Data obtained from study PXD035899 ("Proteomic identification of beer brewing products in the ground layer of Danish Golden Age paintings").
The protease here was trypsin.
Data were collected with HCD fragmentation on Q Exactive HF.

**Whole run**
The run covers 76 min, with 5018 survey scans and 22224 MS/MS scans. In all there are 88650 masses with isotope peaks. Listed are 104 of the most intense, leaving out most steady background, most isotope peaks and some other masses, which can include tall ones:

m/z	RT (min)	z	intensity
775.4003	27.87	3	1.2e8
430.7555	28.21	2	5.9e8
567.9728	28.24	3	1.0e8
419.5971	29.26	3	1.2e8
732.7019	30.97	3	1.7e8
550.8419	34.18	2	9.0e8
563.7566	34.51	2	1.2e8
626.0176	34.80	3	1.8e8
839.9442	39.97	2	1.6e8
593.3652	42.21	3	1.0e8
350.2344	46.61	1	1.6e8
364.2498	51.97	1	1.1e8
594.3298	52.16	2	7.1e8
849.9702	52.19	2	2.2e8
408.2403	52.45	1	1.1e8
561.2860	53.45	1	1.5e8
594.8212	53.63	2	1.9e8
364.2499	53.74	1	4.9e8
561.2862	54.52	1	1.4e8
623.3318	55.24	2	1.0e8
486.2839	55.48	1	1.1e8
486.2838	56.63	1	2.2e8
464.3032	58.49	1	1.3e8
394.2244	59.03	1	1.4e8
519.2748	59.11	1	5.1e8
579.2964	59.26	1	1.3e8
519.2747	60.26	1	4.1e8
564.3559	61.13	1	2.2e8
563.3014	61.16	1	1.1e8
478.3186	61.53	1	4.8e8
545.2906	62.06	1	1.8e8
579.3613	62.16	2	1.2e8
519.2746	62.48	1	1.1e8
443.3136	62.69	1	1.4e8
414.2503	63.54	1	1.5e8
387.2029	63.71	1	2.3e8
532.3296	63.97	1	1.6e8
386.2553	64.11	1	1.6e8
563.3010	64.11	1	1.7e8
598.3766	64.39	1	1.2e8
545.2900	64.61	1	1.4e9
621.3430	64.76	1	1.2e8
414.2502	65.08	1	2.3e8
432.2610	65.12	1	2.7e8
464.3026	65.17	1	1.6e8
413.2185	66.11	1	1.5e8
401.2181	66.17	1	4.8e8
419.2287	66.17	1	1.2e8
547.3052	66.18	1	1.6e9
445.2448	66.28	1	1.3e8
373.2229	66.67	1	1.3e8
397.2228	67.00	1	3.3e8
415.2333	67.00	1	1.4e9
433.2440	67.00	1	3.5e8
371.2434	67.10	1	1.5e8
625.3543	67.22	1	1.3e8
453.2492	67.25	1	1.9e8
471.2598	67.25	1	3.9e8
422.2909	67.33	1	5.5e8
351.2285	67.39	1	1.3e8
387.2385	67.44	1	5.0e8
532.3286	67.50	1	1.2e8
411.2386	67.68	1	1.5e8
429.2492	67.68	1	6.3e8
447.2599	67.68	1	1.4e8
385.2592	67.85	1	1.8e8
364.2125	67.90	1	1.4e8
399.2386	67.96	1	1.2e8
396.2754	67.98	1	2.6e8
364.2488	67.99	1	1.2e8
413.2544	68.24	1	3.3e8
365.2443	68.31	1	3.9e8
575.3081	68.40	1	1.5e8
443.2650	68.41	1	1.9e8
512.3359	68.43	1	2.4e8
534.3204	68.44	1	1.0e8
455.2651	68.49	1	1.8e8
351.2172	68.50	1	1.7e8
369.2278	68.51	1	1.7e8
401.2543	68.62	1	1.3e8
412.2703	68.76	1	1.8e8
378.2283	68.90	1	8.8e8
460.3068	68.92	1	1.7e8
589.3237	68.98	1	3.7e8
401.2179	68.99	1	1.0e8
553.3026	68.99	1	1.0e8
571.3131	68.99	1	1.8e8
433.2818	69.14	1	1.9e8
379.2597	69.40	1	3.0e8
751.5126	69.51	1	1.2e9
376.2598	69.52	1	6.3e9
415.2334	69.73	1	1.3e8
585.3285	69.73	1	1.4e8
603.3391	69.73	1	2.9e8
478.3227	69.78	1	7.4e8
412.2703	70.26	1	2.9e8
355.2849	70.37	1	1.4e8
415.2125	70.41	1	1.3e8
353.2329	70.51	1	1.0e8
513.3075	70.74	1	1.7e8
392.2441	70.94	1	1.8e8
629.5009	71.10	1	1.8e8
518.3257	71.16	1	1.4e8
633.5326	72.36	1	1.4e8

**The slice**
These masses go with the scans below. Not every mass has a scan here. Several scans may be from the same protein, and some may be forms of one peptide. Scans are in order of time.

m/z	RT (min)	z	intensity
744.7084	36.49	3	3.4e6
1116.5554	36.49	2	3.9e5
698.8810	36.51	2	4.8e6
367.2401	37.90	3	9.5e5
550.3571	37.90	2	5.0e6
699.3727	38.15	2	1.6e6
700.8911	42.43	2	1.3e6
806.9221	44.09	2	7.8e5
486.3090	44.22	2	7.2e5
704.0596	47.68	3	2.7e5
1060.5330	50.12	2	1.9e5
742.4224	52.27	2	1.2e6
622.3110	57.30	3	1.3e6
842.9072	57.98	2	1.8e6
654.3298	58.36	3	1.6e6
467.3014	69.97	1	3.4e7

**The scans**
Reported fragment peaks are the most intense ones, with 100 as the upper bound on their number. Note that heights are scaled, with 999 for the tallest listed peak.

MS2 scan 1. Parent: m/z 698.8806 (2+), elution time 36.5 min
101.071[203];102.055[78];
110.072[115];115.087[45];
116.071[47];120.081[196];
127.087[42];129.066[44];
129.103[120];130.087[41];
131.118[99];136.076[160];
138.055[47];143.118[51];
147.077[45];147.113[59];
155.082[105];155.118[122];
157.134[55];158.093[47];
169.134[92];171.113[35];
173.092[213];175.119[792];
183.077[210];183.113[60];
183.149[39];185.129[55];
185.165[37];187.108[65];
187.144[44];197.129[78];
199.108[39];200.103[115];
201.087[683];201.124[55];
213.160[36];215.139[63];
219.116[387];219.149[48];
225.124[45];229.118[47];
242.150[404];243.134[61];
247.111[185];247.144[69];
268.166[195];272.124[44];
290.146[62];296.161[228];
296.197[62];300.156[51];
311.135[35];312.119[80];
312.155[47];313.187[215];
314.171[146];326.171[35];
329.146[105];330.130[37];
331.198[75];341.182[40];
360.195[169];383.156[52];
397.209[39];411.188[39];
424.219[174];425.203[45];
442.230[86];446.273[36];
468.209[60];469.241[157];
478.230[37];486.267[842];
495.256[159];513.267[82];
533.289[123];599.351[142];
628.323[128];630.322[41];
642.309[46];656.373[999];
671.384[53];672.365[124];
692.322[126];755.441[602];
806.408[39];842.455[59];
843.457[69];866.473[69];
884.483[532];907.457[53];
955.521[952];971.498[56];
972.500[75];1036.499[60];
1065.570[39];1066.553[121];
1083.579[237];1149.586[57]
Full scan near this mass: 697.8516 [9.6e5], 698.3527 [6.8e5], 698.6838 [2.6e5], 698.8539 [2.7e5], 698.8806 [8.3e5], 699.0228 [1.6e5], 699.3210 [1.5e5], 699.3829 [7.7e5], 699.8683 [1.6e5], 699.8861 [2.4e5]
First choice: EALQAEVGLPVDR
Estimated confidence: secure
Alternative assignments: none in contention
From: Starch synthase, chloroplastic/amyloplastic (GbssI, Q9FUU6, Triticum aestivum)
Interpreted peaks: 175.119 y1+, 290.146 y2+, 486.267 y4+, 599.351 y5+, 656.373 y6+, 755.441 y7+, 884.483 y8+, 955.521 y9+, 1083.579 y10+, 201.087 b2+, 314.171 b3+, 442.230 b4+, 513.267 b5+, 642.309 b6+, 158.093 y1-NH3+, 469.241 y4-NH3+, 866.473 y8-H2O+, 1065.570 y10-H2O+, 1066.553 y10-NH3+, 533.289 y10-H2O++, 183.077 b2-H2O+, 296.161 b3-H2O+, 424.219 b4-H2O+, 425.203 b4-NH3+, 495.256 b5-H2O+, 102.055 a1+, 173.092 a2+, 143.118 int(GL-CO), 157.134 int(AL-CO), 169.134 int(PV-CO), 171.113 int(GL), 185.129 int(AL), 197.129 int(PV), 200.103 int(QA), 201.124 int(EV-CO), 229.118 int(EV), 242.150 int(LQ), 268.166 int(GLP), 300.156 int(AEV), 311.135 int(QAE-H2O), 312.155 int(PVD), 313.187 int(ALQ), 329.146 int(QAE), 101.071 Imm-Q

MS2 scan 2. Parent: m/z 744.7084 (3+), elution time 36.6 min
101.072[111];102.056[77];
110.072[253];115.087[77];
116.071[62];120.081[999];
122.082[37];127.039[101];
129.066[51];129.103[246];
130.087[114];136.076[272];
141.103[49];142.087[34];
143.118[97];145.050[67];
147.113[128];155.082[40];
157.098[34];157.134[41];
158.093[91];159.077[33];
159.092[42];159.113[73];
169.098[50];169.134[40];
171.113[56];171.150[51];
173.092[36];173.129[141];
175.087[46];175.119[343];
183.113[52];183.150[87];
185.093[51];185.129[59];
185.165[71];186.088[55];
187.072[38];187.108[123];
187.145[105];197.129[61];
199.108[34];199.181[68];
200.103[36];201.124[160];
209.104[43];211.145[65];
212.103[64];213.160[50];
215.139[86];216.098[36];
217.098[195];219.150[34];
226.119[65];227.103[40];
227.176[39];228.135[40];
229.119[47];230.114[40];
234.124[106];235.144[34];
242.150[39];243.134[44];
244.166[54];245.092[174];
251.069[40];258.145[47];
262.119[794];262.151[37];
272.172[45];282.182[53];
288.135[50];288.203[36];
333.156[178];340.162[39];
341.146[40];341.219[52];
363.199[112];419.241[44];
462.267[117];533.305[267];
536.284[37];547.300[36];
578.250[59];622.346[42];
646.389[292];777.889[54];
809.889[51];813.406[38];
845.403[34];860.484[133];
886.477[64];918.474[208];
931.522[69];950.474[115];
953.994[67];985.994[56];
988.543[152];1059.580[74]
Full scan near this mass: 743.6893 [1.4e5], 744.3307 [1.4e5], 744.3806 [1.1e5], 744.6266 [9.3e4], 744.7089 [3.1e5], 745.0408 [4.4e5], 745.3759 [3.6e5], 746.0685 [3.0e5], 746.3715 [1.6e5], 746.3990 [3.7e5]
First choice: FNAPLAHQM[Oxidation]M[Oxidation]AGADVLAVTSR
Estimated confidence: secure
Alternative assignments: none in contention
From: Starch synthase, chloroplastic/amyloplastic (GbssI, Q9FUU6, Triticum aestivum)
Interpreted peaks: 175.119 y1+, 262.151 y2+, 363.199 y3+, 462.267 y4+, 533.305 y5+, 646.389 y6+, 860.484 y8+, 931.522 y9+, 988.543 y10+, 1059.580 y11+, 809.889 y15++, 845.403 y16++, 950.474 y18++, 262.119 b2+, 333.156 b3+, 158.093 y1-NH3+, 777.889 y15-CH4SO++, 813.406 y16-CH4SO++, 918.474 y18-CH4SO++, 245.092 b2-NH3+, 234.124 a2+, 129.066 int(AG), 141.103 int(AP-CO), 143.118 int(AV-CO), 157.134 int(LA-CO), 159.077 int(AD-CO), 169.098 int(AP), 171.113 int(AV), 173.129 int(VT-CO), 183.113 int(VT-H2O), 183.150 int(PL-CO), 185.129 int(LA), 185.165 int(VL-CO), 186.088 int(NA), 187.072 int(AD), 200.103 int(AGA), 201.124 int(VT), 209.104 int(AH), 211.145 int(PL), 213.160 int(VL), 282.182 int(APL), 419.241 int(PLAH), 547.300 int(PLAHQ), 101.072 Imm-Q, 110.072 Imm-H, 120.081 Imm-F

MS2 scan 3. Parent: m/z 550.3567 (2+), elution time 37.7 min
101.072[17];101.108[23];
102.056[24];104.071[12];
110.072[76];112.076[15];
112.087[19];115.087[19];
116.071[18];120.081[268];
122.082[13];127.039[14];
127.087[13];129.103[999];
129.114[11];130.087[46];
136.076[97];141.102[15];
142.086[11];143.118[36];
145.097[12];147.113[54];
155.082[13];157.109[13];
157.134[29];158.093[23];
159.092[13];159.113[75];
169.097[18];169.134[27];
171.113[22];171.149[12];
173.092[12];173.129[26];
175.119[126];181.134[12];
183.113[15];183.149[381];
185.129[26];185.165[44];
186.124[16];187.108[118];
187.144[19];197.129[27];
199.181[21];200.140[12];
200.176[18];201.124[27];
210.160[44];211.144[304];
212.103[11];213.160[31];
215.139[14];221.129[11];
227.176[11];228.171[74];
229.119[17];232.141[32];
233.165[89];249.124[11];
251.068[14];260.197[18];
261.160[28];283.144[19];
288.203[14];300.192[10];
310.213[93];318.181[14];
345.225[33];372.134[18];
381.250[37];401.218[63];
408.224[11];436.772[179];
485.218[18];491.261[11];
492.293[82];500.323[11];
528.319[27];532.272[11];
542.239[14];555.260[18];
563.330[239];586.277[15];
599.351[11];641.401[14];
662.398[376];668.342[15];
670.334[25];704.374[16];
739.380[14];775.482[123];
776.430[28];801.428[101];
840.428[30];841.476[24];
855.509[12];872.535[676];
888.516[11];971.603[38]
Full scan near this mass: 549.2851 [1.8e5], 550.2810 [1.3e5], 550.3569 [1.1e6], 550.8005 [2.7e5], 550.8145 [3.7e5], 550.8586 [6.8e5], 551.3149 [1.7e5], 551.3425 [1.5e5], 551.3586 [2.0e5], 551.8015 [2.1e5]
First choice: KVPLVAFIGR
Estimated confidence: secure
Alternative assignments: none in contention
From: Starch synthase, chloroplastic/amyloplastic (GbssI, Q9FUU6, Triticum aestivum)
Interpreted peaks: 175.119 y1+, 232.141 y2+, 345.225 y3+, 492.293 y4+, 563.330 y5+, 662.398 y6+, 775.482 y7+, 872.535 y8+, 436.772 y8++, 971.603 y9+, 228.171 b2+, 157.109 y1-H2O+, 158.093 y1-NH3+, 855.509 y8-NH3+, 210.160 b2-H2O+, 211.144 b2-NH3+, 101.108 a1+, 200.176 a2+, 143.118 int(VA-CO), 169.134 int(VP-CO), 171.113 int(VA), 185.165 int(LV-CO), 197.129 int(VP), 213.160 int(LV), 233.165 int(FI-CO), 261.160 int(FI), 310.213 int(VPL), 318.181 int(VAF), 381.250 int(PLVA), 528.319 int(PLVAF), 641.401 int(PLVAFI), 112.087 Imm-R-NH3, 120.081 Imm-F, 129.114 Imm-R

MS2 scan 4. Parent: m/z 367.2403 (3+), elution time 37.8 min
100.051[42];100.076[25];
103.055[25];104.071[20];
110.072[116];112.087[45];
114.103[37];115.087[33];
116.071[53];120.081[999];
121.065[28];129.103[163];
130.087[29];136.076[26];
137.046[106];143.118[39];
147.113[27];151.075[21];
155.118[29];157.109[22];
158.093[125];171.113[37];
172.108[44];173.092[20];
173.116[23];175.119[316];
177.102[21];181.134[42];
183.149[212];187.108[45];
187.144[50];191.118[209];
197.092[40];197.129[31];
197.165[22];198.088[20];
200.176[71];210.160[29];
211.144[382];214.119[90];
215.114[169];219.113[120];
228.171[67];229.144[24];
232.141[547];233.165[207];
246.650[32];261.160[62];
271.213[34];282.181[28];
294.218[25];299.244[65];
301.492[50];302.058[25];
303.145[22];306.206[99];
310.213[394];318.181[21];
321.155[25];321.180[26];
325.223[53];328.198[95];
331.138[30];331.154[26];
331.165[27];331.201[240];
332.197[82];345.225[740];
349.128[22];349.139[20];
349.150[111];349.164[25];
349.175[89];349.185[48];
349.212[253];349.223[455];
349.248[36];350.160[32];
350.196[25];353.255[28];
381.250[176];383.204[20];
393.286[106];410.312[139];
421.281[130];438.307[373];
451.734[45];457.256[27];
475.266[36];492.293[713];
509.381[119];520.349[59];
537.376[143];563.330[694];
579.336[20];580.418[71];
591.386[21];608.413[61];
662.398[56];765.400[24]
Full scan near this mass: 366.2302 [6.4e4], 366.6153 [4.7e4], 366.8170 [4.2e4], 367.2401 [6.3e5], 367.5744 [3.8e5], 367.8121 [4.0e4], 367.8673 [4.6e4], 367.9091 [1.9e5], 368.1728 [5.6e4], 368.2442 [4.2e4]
The same neutral mass as scan 3, at another charge and at about the same time. Recurring here: that scan's b2+, y1+, y2+, y3+, y4+, y5+ and y6+.
First choice: KVPLVAFIGR
Estimated confidence: secure
Alternative assignments: none in contention
From: Starch synthase, chloroplastic/amyloplastic (GbssI, Q9FUU6, Triticum aestivum)
Interpreted peaks: 175.119 y1+, 232.141 y2+, 345.225 y3+, 173.116 y3++, 492.293 y4+, 246.650 y4++, 563.330 y5+, 662.398 y6+, 228.171 b2+, 325.223 b3+, 438.307 b4+, 537.376 b5+, 608.413 b6+, 157.109 y1-H2O+, 158.093 y1-NH3+, 215.114 y2-NH3+, 328.198 y3-NH3+, 475.266 y4-NH3+, 210.160 b2-H2O+, 211.144 b2-NH3+, 421.281 b4-NH3+, 520.349 b5-NH3+, 591.386 b6-NH3+, 200.176 a2+, 410.312 a4+, 509.381 a5+, 580.418 a6+, 143.118 int(VA-CO), 171.113 int(VA), 191.118 int(AF-CO), 197.129 int(VP), 219.113 int(AF), 233.165 int(FI-CO), 261.160 int(FI), 310.213 int(VPL), 318.181 int(VAF), 332.197 int(AFI), 381.250 int(PLVA), 112.087 Imm-R-NH3, 120.081 Imm-F

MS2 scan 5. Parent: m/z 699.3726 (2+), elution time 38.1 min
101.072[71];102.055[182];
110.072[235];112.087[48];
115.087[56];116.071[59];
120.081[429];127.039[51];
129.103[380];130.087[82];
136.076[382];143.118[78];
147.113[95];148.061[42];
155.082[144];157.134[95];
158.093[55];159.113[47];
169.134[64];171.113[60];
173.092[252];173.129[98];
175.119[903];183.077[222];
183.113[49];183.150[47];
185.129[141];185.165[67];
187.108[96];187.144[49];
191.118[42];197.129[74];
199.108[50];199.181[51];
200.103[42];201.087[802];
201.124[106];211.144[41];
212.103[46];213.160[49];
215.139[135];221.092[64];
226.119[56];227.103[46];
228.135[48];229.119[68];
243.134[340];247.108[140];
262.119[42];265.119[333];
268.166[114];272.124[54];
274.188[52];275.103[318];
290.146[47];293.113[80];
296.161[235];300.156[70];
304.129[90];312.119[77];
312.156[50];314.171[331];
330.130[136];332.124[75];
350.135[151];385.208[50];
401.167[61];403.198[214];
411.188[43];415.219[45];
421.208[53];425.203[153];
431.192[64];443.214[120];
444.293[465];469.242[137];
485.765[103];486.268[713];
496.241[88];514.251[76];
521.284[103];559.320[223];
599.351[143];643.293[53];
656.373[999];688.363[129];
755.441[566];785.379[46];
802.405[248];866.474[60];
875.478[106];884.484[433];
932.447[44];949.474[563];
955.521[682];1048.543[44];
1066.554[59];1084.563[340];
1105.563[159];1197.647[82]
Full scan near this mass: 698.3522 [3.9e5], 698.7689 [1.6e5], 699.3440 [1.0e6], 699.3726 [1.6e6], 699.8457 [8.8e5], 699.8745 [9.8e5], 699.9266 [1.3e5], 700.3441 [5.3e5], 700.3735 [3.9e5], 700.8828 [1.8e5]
Compared with scan 1, this peptide measures about 0.98 Da heavier. Recurring here: that scan's y1+, y2+, y4+, y5+, y6+, y7+, y8+ and y9+. Moved by the same mass: that scan's b4+ to 443.214, b5+ to 514.251, b6+ to 643.293, y10+ to 1084.563.
First choice: EALQ[Deamidated]AEVGLPVDR
Estimated confidence: secure
Alternative assignments: none in contention
From: Starch synthase, chloroplastic/amyloplastic (GbssI, Q9FUU6, Triticum aestivum)
Interpreted peaks: 175.119 y1+, 290.146 y2+, 486.268 y4+, 599.351 y5+, 656.373 y6+, 755.441 y7+, 884.484 y8+, 955.521 y9+, 1084.563 y10+, 1197.647 y11+, 201.087 b2+, 314.171 b3+, 443.214 b4+, 514.251 b5+, 643.293 b6+, 158.093 y1-NH3+, 469.242 y4-NH3+, 866.474 y8-H2O+, 1066.554 y10-H2O+, 183.077 b2-H2O+, 296.161 b3-H2O+, 425.203 b4-H2O+, 496.241 b5-H2O+, 102.055 a1+, 173.092 a2+, 415.219 a4+, 143.118 int(GL-CO), 157.134 int(AL-CO), 169.134 int(PV-CO), 171.113 int(GL), 183.150 int(LP-CO), 185.129 int(AL), 197.129 int(PV), 201.124 int(EV-CO), 211.144 int(LP), 215.139 int(LQ[Deamidated]-CO), 229.119 int(EV), 243.134 int(LQ[Deamidated]), 268.166 int(GLP), 300.156 int(AEV), 312.119 int(Q[Deamidated]AE-H2O), 312.156 int(PVD), 330.130 int(Q[Deamidated]AE), 385.208 int(ALQ[Deamidated]A), 112.087 Imm-R-NH3

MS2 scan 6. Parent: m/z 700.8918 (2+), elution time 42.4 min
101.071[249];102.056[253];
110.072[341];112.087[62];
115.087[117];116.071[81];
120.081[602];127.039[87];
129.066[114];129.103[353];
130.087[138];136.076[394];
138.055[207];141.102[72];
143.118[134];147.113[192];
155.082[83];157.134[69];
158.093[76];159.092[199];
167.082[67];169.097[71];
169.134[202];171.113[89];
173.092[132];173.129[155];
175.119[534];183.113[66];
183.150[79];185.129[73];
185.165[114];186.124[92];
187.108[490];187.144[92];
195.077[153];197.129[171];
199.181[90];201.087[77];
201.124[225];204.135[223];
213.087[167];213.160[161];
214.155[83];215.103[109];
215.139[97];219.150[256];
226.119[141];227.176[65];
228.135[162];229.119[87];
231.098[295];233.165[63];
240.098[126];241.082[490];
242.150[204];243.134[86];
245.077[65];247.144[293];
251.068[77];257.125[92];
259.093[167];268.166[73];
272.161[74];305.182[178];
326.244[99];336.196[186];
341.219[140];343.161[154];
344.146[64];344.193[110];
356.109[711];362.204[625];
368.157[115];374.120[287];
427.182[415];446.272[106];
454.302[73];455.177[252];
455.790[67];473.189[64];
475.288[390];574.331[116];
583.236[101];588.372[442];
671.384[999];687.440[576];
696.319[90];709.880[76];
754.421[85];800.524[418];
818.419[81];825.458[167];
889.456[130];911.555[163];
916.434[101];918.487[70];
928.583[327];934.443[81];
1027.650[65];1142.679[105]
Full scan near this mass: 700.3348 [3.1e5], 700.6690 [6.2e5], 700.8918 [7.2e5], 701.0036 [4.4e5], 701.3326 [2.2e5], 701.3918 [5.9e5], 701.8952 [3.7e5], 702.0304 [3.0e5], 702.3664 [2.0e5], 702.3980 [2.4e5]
First choice: EEDVQIVLLGTGK
Estimated confidence: secure
Alternative assignments: none in contention
From: Starch synthase, chloroplastic/amyloplastic (GbssI, Q9FUU6, Triticum aestivum)
Interpreted peaks: 147.113 y1+, 204.135 y2+, 305.182 y3+, 362.204 y4+, 475.288 y5+, 588.372 y6+, 687.440 y7+, 800.524 y8+, 928.583 y9+, 1027.650 y10+, 1142.679 y11+, 259.093 b2+, 374.120 b3+, 473.189 b4+, 129.103 y1-H2O+, 130.087 y1-NH3+, 186.124 y2-H2O+, 187.108 y2-NH3+, 344.193 y4-H2O+, 911.555 y9-NH3+, 455.790 y9-H2O++, 241.082 b2-H2O+, 356.109 b3-H2O+, 455.177 b4-H2O+, 583.236 b5-H2O+, 696.319 b6-H2O+, 102.056 a1+, 231.098 a2+, 272.161 int(LGT), 326.244 int(IVL), 341.219 int(VQI), 343.161 int(DVQ), 344.146 int(EDV), 454.302 int(QIVL), 101.071 Imm-Q

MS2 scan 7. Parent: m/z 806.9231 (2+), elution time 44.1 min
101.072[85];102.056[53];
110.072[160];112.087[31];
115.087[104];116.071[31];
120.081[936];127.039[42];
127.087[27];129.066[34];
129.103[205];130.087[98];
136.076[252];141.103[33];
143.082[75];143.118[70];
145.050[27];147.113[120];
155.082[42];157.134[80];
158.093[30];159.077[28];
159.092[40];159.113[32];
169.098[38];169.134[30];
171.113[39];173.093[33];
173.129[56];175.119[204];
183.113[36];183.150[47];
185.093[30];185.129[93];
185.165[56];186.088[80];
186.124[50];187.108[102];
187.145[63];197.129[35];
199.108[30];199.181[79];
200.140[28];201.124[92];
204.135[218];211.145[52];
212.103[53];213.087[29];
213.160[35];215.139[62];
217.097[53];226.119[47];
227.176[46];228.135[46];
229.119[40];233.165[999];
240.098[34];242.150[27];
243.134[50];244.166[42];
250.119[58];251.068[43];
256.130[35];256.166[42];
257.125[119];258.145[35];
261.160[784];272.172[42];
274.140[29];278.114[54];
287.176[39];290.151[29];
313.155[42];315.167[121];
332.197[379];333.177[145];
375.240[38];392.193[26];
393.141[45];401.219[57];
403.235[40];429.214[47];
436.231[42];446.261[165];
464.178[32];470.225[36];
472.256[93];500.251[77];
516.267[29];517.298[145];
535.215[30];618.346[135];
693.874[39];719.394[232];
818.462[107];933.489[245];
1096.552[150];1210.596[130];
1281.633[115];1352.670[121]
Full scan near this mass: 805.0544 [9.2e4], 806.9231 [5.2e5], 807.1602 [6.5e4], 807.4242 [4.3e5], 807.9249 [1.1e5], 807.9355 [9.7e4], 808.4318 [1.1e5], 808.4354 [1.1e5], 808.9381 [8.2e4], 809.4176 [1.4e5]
First choice: FLAANYDVTTALEGK
Estimated confidence: secure
Alternative assignments: none in contention
From: Starch synthase, chloroplastic/amyloplastic (GbssI, Q9FUU6, Triticum aestivum)
Interpreted peaks: 147.113 y1+, 204.135 y2+, 333.177 y3+, 446.261 y4+, 517.298 y5+, 618.346 y6+, 719.394 y7+, 818.462 y8+, 933.489 y9+, 1210.596 y11+, 1281.633 y12+, 1352.670 y13+, 261.160 b2+, 332.197 b3+, 403.235 b4+, 129.103 y1-H2O+, 130.087 y1-NH3+, 186.124 y2-H2O+, 187.108 y2-NH3+, 315.167 y3-H2O+, 401.219 y8-NH3++, 500.251 b5-NH3+, 233.165 a2+, 375.240 a4+, 115.087 int(AA-CO), 143.082 int(AA), 155.082 int(TA-H2O), 157.134 int(LA-CO), 158.093 int(AN-CO), 173.093 int(TA), 173.129 int(VT-CO), 183.113 int(VT-H2O), 185.129 int(LA), 186.088 int(AN), 201.124 int(VT), 215.139 int(LE-CO), 243.134 int(LE), 250.119 int(NY-CO), 256.130 int(TTA-H2O), 256.166 int(LAA), 257.125 int(AAN), 274.140 int(TTA), 278.114 int(NY), 393.141 int(NYD), 464.178 int(ANYD), 102.056 Imm-E, 120.081 Imm-F, 136.076 Imm-Y

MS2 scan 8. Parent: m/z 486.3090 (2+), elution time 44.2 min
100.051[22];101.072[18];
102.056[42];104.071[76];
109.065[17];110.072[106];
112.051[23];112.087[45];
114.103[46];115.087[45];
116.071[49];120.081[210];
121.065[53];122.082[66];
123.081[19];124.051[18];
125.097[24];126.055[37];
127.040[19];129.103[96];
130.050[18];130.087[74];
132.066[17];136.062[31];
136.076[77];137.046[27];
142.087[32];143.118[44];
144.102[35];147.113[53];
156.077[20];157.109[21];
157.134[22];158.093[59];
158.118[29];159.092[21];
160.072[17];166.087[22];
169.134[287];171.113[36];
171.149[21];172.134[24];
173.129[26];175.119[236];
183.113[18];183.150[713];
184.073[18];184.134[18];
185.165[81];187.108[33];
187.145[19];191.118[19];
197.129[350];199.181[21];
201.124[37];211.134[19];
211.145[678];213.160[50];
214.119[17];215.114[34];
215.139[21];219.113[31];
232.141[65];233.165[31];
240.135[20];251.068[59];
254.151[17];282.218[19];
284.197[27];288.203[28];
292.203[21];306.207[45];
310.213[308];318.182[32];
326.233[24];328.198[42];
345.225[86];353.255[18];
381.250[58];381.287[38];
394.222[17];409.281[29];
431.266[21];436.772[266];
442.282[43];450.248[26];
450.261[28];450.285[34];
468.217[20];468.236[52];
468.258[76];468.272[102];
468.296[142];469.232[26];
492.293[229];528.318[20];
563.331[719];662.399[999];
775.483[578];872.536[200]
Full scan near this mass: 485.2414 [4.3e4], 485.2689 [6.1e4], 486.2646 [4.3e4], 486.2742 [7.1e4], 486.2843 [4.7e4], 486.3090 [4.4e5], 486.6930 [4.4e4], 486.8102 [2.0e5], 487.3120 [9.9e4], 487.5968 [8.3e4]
Compared with scan 3, this peptide measures about 128.10 Da lighter. The peaks in common include scan 3's y2+, y3+, y4+, y5+, y6+, y7+, y8+ and y8++.
First choice: VPLVAFIGR
Estimated confidence: secure
Alternative assignments: none in contention
From: Starch synthase, chloroplastic/amyloplastic (GbssI, Q9FUU6, Triticum aestivum)
Interpreted peaks: 175.119 y1+, 232.141 y2+, 345.225 y3+, 492.293 y4+, 563.331 y5+, 662.399 y6+, 775.483 y7+, 872.536 y8+, 436.772 y8++, 197.129 b2+, 310.213 b3+, 409.281 b4+, 157.109 y1-H2O+, 158.093 y1-NH3+, 215.114 y2-NH3+, 328.198 y3-NH3+, 292.203 b3-H2O+, 169.134 a2+, 282.218 a3+, 381.287 a4+, 143.118 int(VA-CO), 171.113 int(VA), 183.150 int(PL-CO), 185.165 int(LV-CO), 191.118 int(AF-CO), 211.145 int(PL), 213.160 int(LV), 219.113 int(AF), 284.197 int(LVA), 318.182 int(VAF), 381.250 int(PLVA), 431.266 int(LVAF), 528.318 int(PLVAF), 112.087 Imm-R-NH3, 120.081 Imm-F

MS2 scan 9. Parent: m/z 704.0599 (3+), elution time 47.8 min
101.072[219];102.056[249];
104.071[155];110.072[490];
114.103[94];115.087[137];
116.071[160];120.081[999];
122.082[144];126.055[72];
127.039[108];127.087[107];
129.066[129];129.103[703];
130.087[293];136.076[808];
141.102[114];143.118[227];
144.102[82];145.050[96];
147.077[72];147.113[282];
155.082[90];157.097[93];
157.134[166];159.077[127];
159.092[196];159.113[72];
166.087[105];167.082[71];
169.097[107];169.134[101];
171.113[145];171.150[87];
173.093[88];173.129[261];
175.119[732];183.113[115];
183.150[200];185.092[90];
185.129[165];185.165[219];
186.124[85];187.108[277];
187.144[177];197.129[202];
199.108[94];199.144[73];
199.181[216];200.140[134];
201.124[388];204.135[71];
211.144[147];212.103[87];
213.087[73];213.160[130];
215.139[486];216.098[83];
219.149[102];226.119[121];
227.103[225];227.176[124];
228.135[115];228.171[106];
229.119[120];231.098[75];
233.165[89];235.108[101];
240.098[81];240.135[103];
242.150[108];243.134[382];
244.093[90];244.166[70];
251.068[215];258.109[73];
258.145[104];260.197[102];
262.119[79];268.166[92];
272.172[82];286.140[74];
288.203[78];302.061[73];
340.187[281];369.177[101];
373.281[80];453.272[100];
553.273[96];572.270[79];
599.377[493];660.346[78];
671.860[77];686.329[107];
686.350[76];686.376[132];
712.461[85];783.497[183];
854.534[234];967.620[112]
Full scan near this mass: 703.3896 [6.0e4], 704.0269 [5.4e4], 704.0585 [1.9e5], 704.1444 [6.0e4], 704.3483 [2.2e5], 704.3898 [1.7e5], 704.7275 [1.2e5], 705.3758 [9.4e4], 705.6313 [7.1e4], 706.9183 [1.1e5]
First choice: LEEQKGPDVM[Oxidation]IAAIPEILK
Estimated confidence: secure
Alternative assignments: none in contention
From: Starch synthase, chloroplastic/amyloplastic (GbssI, Q9FUU6, Triticum aestivum)
Interpreted peaks: 147.113 y1+, 260.197 y2+, 373.281 y3+, 187.144 y3++, 599.377 y5+, 712.461 y6+, 783.497 y7+, 854.534 y8+, 967.620 y9+, 243.134 b2+, 572.270 b10++, 129.103 y1-H2O+, 130.087 y1-NH3+, 215.139 a2+, 101.072 Imm-Q, 102.056 Imm-E

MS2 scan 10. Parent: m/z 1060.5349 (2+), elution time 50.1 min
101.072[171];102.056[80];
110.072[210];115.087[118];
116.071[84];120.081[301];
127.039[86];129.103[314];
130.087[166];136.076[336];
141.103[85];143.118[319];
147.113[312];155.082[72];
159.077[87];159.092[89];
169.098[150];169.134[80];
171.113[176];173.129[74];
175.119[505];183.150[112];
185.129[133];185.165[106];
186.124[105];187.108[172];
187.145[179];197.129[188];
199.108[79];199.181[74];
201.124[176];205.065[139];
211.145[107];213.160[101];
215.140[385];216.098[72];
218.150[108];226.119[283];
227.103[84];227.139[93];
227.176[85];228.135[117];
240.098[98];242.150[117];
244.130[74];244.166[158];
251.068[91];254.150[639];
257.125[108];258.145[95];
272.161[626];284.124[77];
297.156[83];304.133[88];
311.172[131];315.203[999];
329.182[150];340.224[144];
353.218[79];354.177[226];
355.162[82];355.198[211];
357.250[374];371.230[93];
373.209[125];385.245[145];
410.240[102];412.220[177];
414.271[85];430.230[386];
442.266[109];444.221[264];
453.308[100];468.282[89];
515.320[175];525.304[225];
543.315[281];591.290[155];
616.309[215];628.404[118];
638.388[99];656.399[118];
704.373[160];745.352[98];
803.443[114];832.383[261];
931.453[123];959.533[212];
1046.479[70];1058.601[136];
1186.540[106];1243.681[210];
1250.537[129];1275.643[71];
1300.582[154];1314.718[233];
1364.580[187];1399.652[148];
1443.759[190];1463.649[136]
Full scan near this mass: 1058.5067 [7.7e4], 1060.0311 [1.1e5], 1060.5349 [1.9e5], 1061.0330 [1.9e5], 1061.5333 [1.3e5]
First choice: LTGITGIVNGM[Oxidation]DVSEWDPAK via the M+1 peak
Estimated confidence: secure
Alternative assignments: none in contention
From: Starch synthase, chloroplastic/amyloplastic (GbssI, Q9FUU6, Triticum aestivum)
Interpreted peaks: 147.113 y1+, 218.150 y2+, 315.203 y3+, 430.230 y4+, 616.309 y5+, 745.352 y6+, 832.383 y7+, 931.453 y8+, 1046.479 y9+, 1250.537 y11+, 1364.580 y12+, 1463.649 y13+, 215.140 b2+, 272.161 b3+, 385.245 b4+, 543.315 b6+, 656.399 b7+, 129.103 y1-H2O+, 130.087 y1-NH3+, 201.124 y2-NH3+, 412.220 y4-H2O+, 1186.540 y11-CH4SO+, 1300.582 y12-CH4SO+, 1399.652 y13-CH4SO+, 197.129 b2-H2O+, 254.150 b3-H2O+, 468.282 b5-H2O+, 525.304 b6-H2O+, 638.388 b7-H2O+, 187.145 a2+, 244.166 a3+, 357.250 a4+, 515.320 a6+, 628.404 a7+, 284.124 int(DPA), 329.182 int(GITG), 371.230 int(TGIV), 373.209 int(TGIT), 102.056 Imm-E, 159.092 Imm-W

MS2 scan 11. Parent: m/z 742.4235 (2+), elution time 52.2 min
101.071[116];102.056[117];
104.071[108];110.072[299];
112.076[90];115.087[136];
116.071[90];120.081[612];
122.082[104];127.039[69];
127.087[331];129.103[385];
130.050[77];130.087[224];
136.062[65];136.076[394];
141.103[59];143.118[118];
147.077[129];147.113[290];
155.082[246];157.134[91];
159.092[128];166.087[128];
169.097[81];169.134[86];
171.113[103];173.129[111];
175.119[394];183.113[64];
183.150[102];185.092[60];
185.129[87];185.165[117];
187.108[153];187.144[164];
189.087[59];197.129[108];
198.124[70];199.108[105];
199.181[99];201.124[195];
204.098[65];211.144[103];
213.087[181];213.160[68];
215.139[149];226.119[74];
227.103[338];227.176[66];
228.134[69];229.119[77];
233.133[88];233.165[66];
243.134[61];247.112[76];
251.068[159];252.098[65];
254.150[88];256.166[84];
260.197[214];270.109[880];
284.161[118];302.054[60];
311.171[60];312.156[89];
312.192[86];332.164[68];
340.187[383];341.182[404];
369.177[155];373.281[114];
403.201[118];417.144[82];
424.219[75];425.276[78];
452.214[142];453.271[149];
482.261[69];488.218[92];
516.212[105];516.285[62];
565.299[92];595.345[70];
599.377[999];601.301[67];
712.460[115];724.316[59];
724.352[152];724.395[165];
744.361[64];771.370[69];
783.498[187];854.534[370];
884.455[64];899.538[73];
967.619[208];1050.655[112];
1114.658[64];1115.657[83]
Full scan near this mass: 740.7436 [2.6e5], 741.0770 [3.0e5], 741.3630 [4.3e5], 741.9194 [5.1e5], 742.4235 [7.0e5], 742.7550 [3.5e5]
First choice: GPDVM[Oxidation]IAAIPEILK via the M+1 peak
Estimated confidence: secure
Alternative assignments: none in contention
From: Starch synthase, chloroplastic/amyloplastic (GbssI, Q9FUU6, Triticum aestivum)
Interpreted peaks: 147.113 y1+, 260.197 y2+, 373.281 y3+, 599.377 y5+, 712.460 y6+, 783.498 y7+, 854.534 y8+, 967.619 y9+, 1114.658 y10+, 155.082 b2+, 270.109 b3+, 369.177 b4+, 516.212 b5+, 771.370 b8+, 884.455 b9+, 129.103 y1-H2O+, 130.087 y1-NH3+, 1050.655 y10-CH4SO+, 252.098 b3-H2O+, 452.214 b5-CH4SO+, 565.299 b6-CH4SO+, 127.087 a2+, 341.182 a4+, 488.218 a5+, 256.166 int(IAA), 312.156 int(PDV), 332.164 int(M[Oxidation]IA), 340.187 int(IPE), 403.201 int(M[Oxidation]IAA), 453.271 int(IPEI), 102.056 Imm-E, 1115.657 y10+ M+1

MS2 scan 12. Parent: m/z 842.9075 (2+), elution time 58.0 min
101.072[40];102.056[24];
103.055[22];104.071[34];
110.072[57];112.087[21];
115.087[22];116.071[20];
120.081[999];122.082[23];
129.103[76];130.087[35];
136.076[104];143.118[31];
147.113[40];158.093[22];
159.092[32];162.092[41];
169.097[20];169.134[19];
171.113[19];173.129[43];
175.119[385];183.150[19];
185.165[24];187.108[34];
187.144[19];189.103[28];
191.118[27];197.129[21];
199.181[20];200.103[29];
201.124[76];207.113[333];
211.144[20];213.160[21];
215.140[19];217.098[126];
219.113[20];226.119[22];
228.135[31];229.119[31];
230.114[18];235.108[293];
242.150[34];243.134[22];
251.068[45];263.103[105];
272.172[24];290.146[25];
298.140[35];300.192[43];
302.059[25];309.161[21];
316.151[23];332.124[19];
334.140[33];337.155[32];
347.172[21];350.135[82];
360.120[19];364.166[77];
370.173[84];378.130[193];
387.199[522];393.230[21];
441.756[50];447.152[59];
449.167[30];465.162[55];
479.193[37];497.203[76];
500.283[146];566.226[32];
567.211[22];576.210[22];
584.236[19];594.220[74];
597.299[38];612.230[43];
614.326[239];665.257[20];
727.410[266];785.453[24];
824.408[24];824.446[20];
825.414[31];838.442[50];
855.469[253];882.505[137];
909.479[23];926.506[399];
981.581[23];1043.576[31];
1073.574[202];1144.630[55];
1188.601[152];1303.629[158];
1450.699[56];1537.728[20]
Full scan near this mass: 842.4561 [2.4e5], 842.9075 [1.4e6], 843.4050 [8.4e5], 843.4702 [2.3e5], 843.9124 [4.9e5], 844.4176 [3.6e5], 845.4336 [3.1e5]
First choice: FSFDDFAQLNLPDR
Estimated confidence: secure
Alternative assignments: none in contention
From: Starch synthase, chloroplastic/amyloplastic (GbssI, Q9FUU6, Triticum aestivum)
Interpreted peaks: 175.119 y1+, 290.146 y2+, 387.199 y3+, 500.283 y4+, 614.326 y5+, 727.410 y6+, 855.469 y7+, 926.506 y8+, 1073.574 y9+, 1188.601 y10+, 1303.629 y11+, 1450.699 y12+, 1537.728 y13+, 235.108 b2+, 497.203 b4+, 612.230 b5+, 158.093 y1-NH3+, 370.173 y3-NH3+, 597.299 y5-NH3+, 838.442 y7-NH3+, 909.479 y8-NH3+, 217.098 b2-H2O+, 364.166 b3-H2O+, 479.193 b4-H2O+, 594.220 b5-H2O+, 207.113 a2+, 584.236 a5+, 183.150 int(LP-CO), 191.118 int(FA-CO), 200.103 int(AQ), 211.144 int(LP), 219.113 int(FA), 228.135 int(LN), 242.150 int(QL), 263.103 int(FD), 332.124 int(SFD-H2O), 334.140 int(DFA), 347.172 int(FAQ), 350.135 int(SFD), 378.130 int(FDD), 449.167 int(DDFA), 465.162 int(SFDD), 101.072 Imm-Q, 112.087 Imm-R-NH3, 120.081 Imm-F

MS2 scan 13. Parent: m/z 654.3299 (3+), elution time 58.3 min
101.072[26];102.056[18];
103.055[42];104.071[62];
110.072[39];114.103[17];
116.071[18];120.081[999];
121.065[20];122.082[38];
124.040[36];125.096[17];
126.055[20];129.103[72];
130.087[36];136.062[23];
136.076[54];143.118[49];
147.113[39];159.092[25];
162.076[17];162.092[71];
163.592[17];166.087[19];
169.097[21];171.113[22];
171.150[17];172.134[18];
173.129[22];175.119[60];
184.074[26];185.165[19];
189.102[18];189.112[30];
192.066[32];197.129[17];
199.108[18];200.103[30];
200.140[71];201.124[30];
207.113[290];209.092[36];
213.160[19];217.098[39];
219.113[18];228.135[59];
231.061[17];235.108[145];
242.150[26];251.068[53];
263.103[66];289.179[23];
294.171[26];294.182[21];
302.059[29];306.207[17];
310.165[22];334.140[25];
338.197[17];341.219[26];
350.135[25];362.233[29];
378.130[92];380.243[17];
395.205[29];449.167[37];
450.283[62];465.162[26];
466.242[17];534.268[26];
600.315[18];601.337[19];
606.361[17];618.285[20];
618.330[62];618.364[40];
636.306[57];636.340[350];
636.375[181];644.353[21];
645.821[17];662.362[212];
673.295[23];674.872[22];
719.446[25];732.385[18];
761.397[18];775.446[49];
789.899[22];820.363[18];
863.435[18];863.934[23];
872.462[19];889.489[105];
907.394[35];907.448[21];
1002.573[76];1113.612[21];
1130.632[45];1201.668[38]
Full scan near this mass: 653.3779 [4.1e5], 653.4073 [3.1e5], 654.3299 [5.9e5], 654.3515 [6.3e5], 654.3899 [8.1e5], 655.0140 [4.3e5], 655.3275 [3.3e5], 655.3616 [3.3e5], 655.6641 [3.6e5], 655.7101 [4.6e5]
First choice: FSFDDFAQLNLPDRFK via the M+1 peak
Estimated confidence: secure
Alternative assignments: none in contention
From: Starch synthase, chloroplastic/amyloplastic (GbssI, Q9FUU6, Triticum aestivum)
Interpreted peaks: 147.113 y1+, 294.182 y2+, 450.283 y3+, 662.362 y5+, 775.446 y6+, 889.489 y7+, 1002.573 y8+, 1130.632 y9+, 1201.668 y10+, 601.337 y10++, 674.872 y11++, 732.385 y12++, 789.899 y13++, 863.435 y14++, 235.108 b2+, 129.103 y1-H2O+, 130.087 y1-NH3+, 644.353 y5-H2O+, 872.462 y7-NH3+, 1113.612 y9-NH3+, 217.098 b2-H2O+, 207.113 a2+, 200.103 int(AQ), 200.140 int(LN-CO), 219.113 int(FA), 228.135 int(LN), 231.061 int(DD), 242.150 int(QL), 263.103 int(FD), 334.140 int(DFA), 341.219 int(LNL), 350.135 int(SFD), 378.130 int(FDD), 449.167 int(DDFA), 465.162 int(SFDD), 101.072 Imm-Q, 120.081 Imm-F, 863.934 y14++ M+1

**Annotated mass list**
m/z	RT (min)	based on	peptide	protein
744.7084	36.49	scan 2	FNAPLAHQM[Oxidation]M[Oxidation]AGADVLAVTSR	GbssI
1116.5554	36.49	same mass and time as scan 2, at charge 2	FNAPLAHQM[Oxidation]M[Oxidation]AGADVLAVTSR	GbssI
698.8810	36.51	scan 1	EALQAEVGLPVDR	GbssI
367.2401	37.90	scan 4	KVPLVAFIGR	GbssI
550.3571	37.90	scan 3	KVPLVAFIGR	GbssI
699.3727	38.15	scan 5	EALQ[Deamidated]AEVGLPVDR	GbssI
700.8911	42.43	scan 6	EEDVQIVLLGTGK	GbssI
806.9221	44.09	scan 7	FLAANYDVTTALEGK	GbssI
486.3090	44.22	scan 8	VPLVAFIGR	GbssI
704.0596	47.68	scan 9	LEEQKGPDVM[Oxidation]IAAIPEILK	GbssI
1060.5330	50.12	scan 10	LTGITGIVNGM[Oxidation]DVSEWDPAK via the M+1 peak	GbssI
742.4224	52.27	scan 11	GPDVM[Oxidation]IAAIPEILK via the M+1 peak	GbssI
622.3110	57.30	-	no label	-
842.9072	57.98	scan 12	FSFDDFAQLNLPDR	GbssI
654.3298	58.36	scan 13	FSFDDFAQLNLPDRFK via the M+1 peak	GbssI
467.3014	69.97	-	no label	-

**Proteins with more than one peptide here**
- Scans 1, 2, 3, 4, 5, 6, 7, 8, 9, 10, 11, 12 and 13: 11 peptides of Starch synthase, chloroplastic/amyloplastic (GbssI, Q9FUU6, Triticum aestivum). These scans cover residues 267-282, 340-359, 362-376, 381-435 and 459-479 of its 605 residues.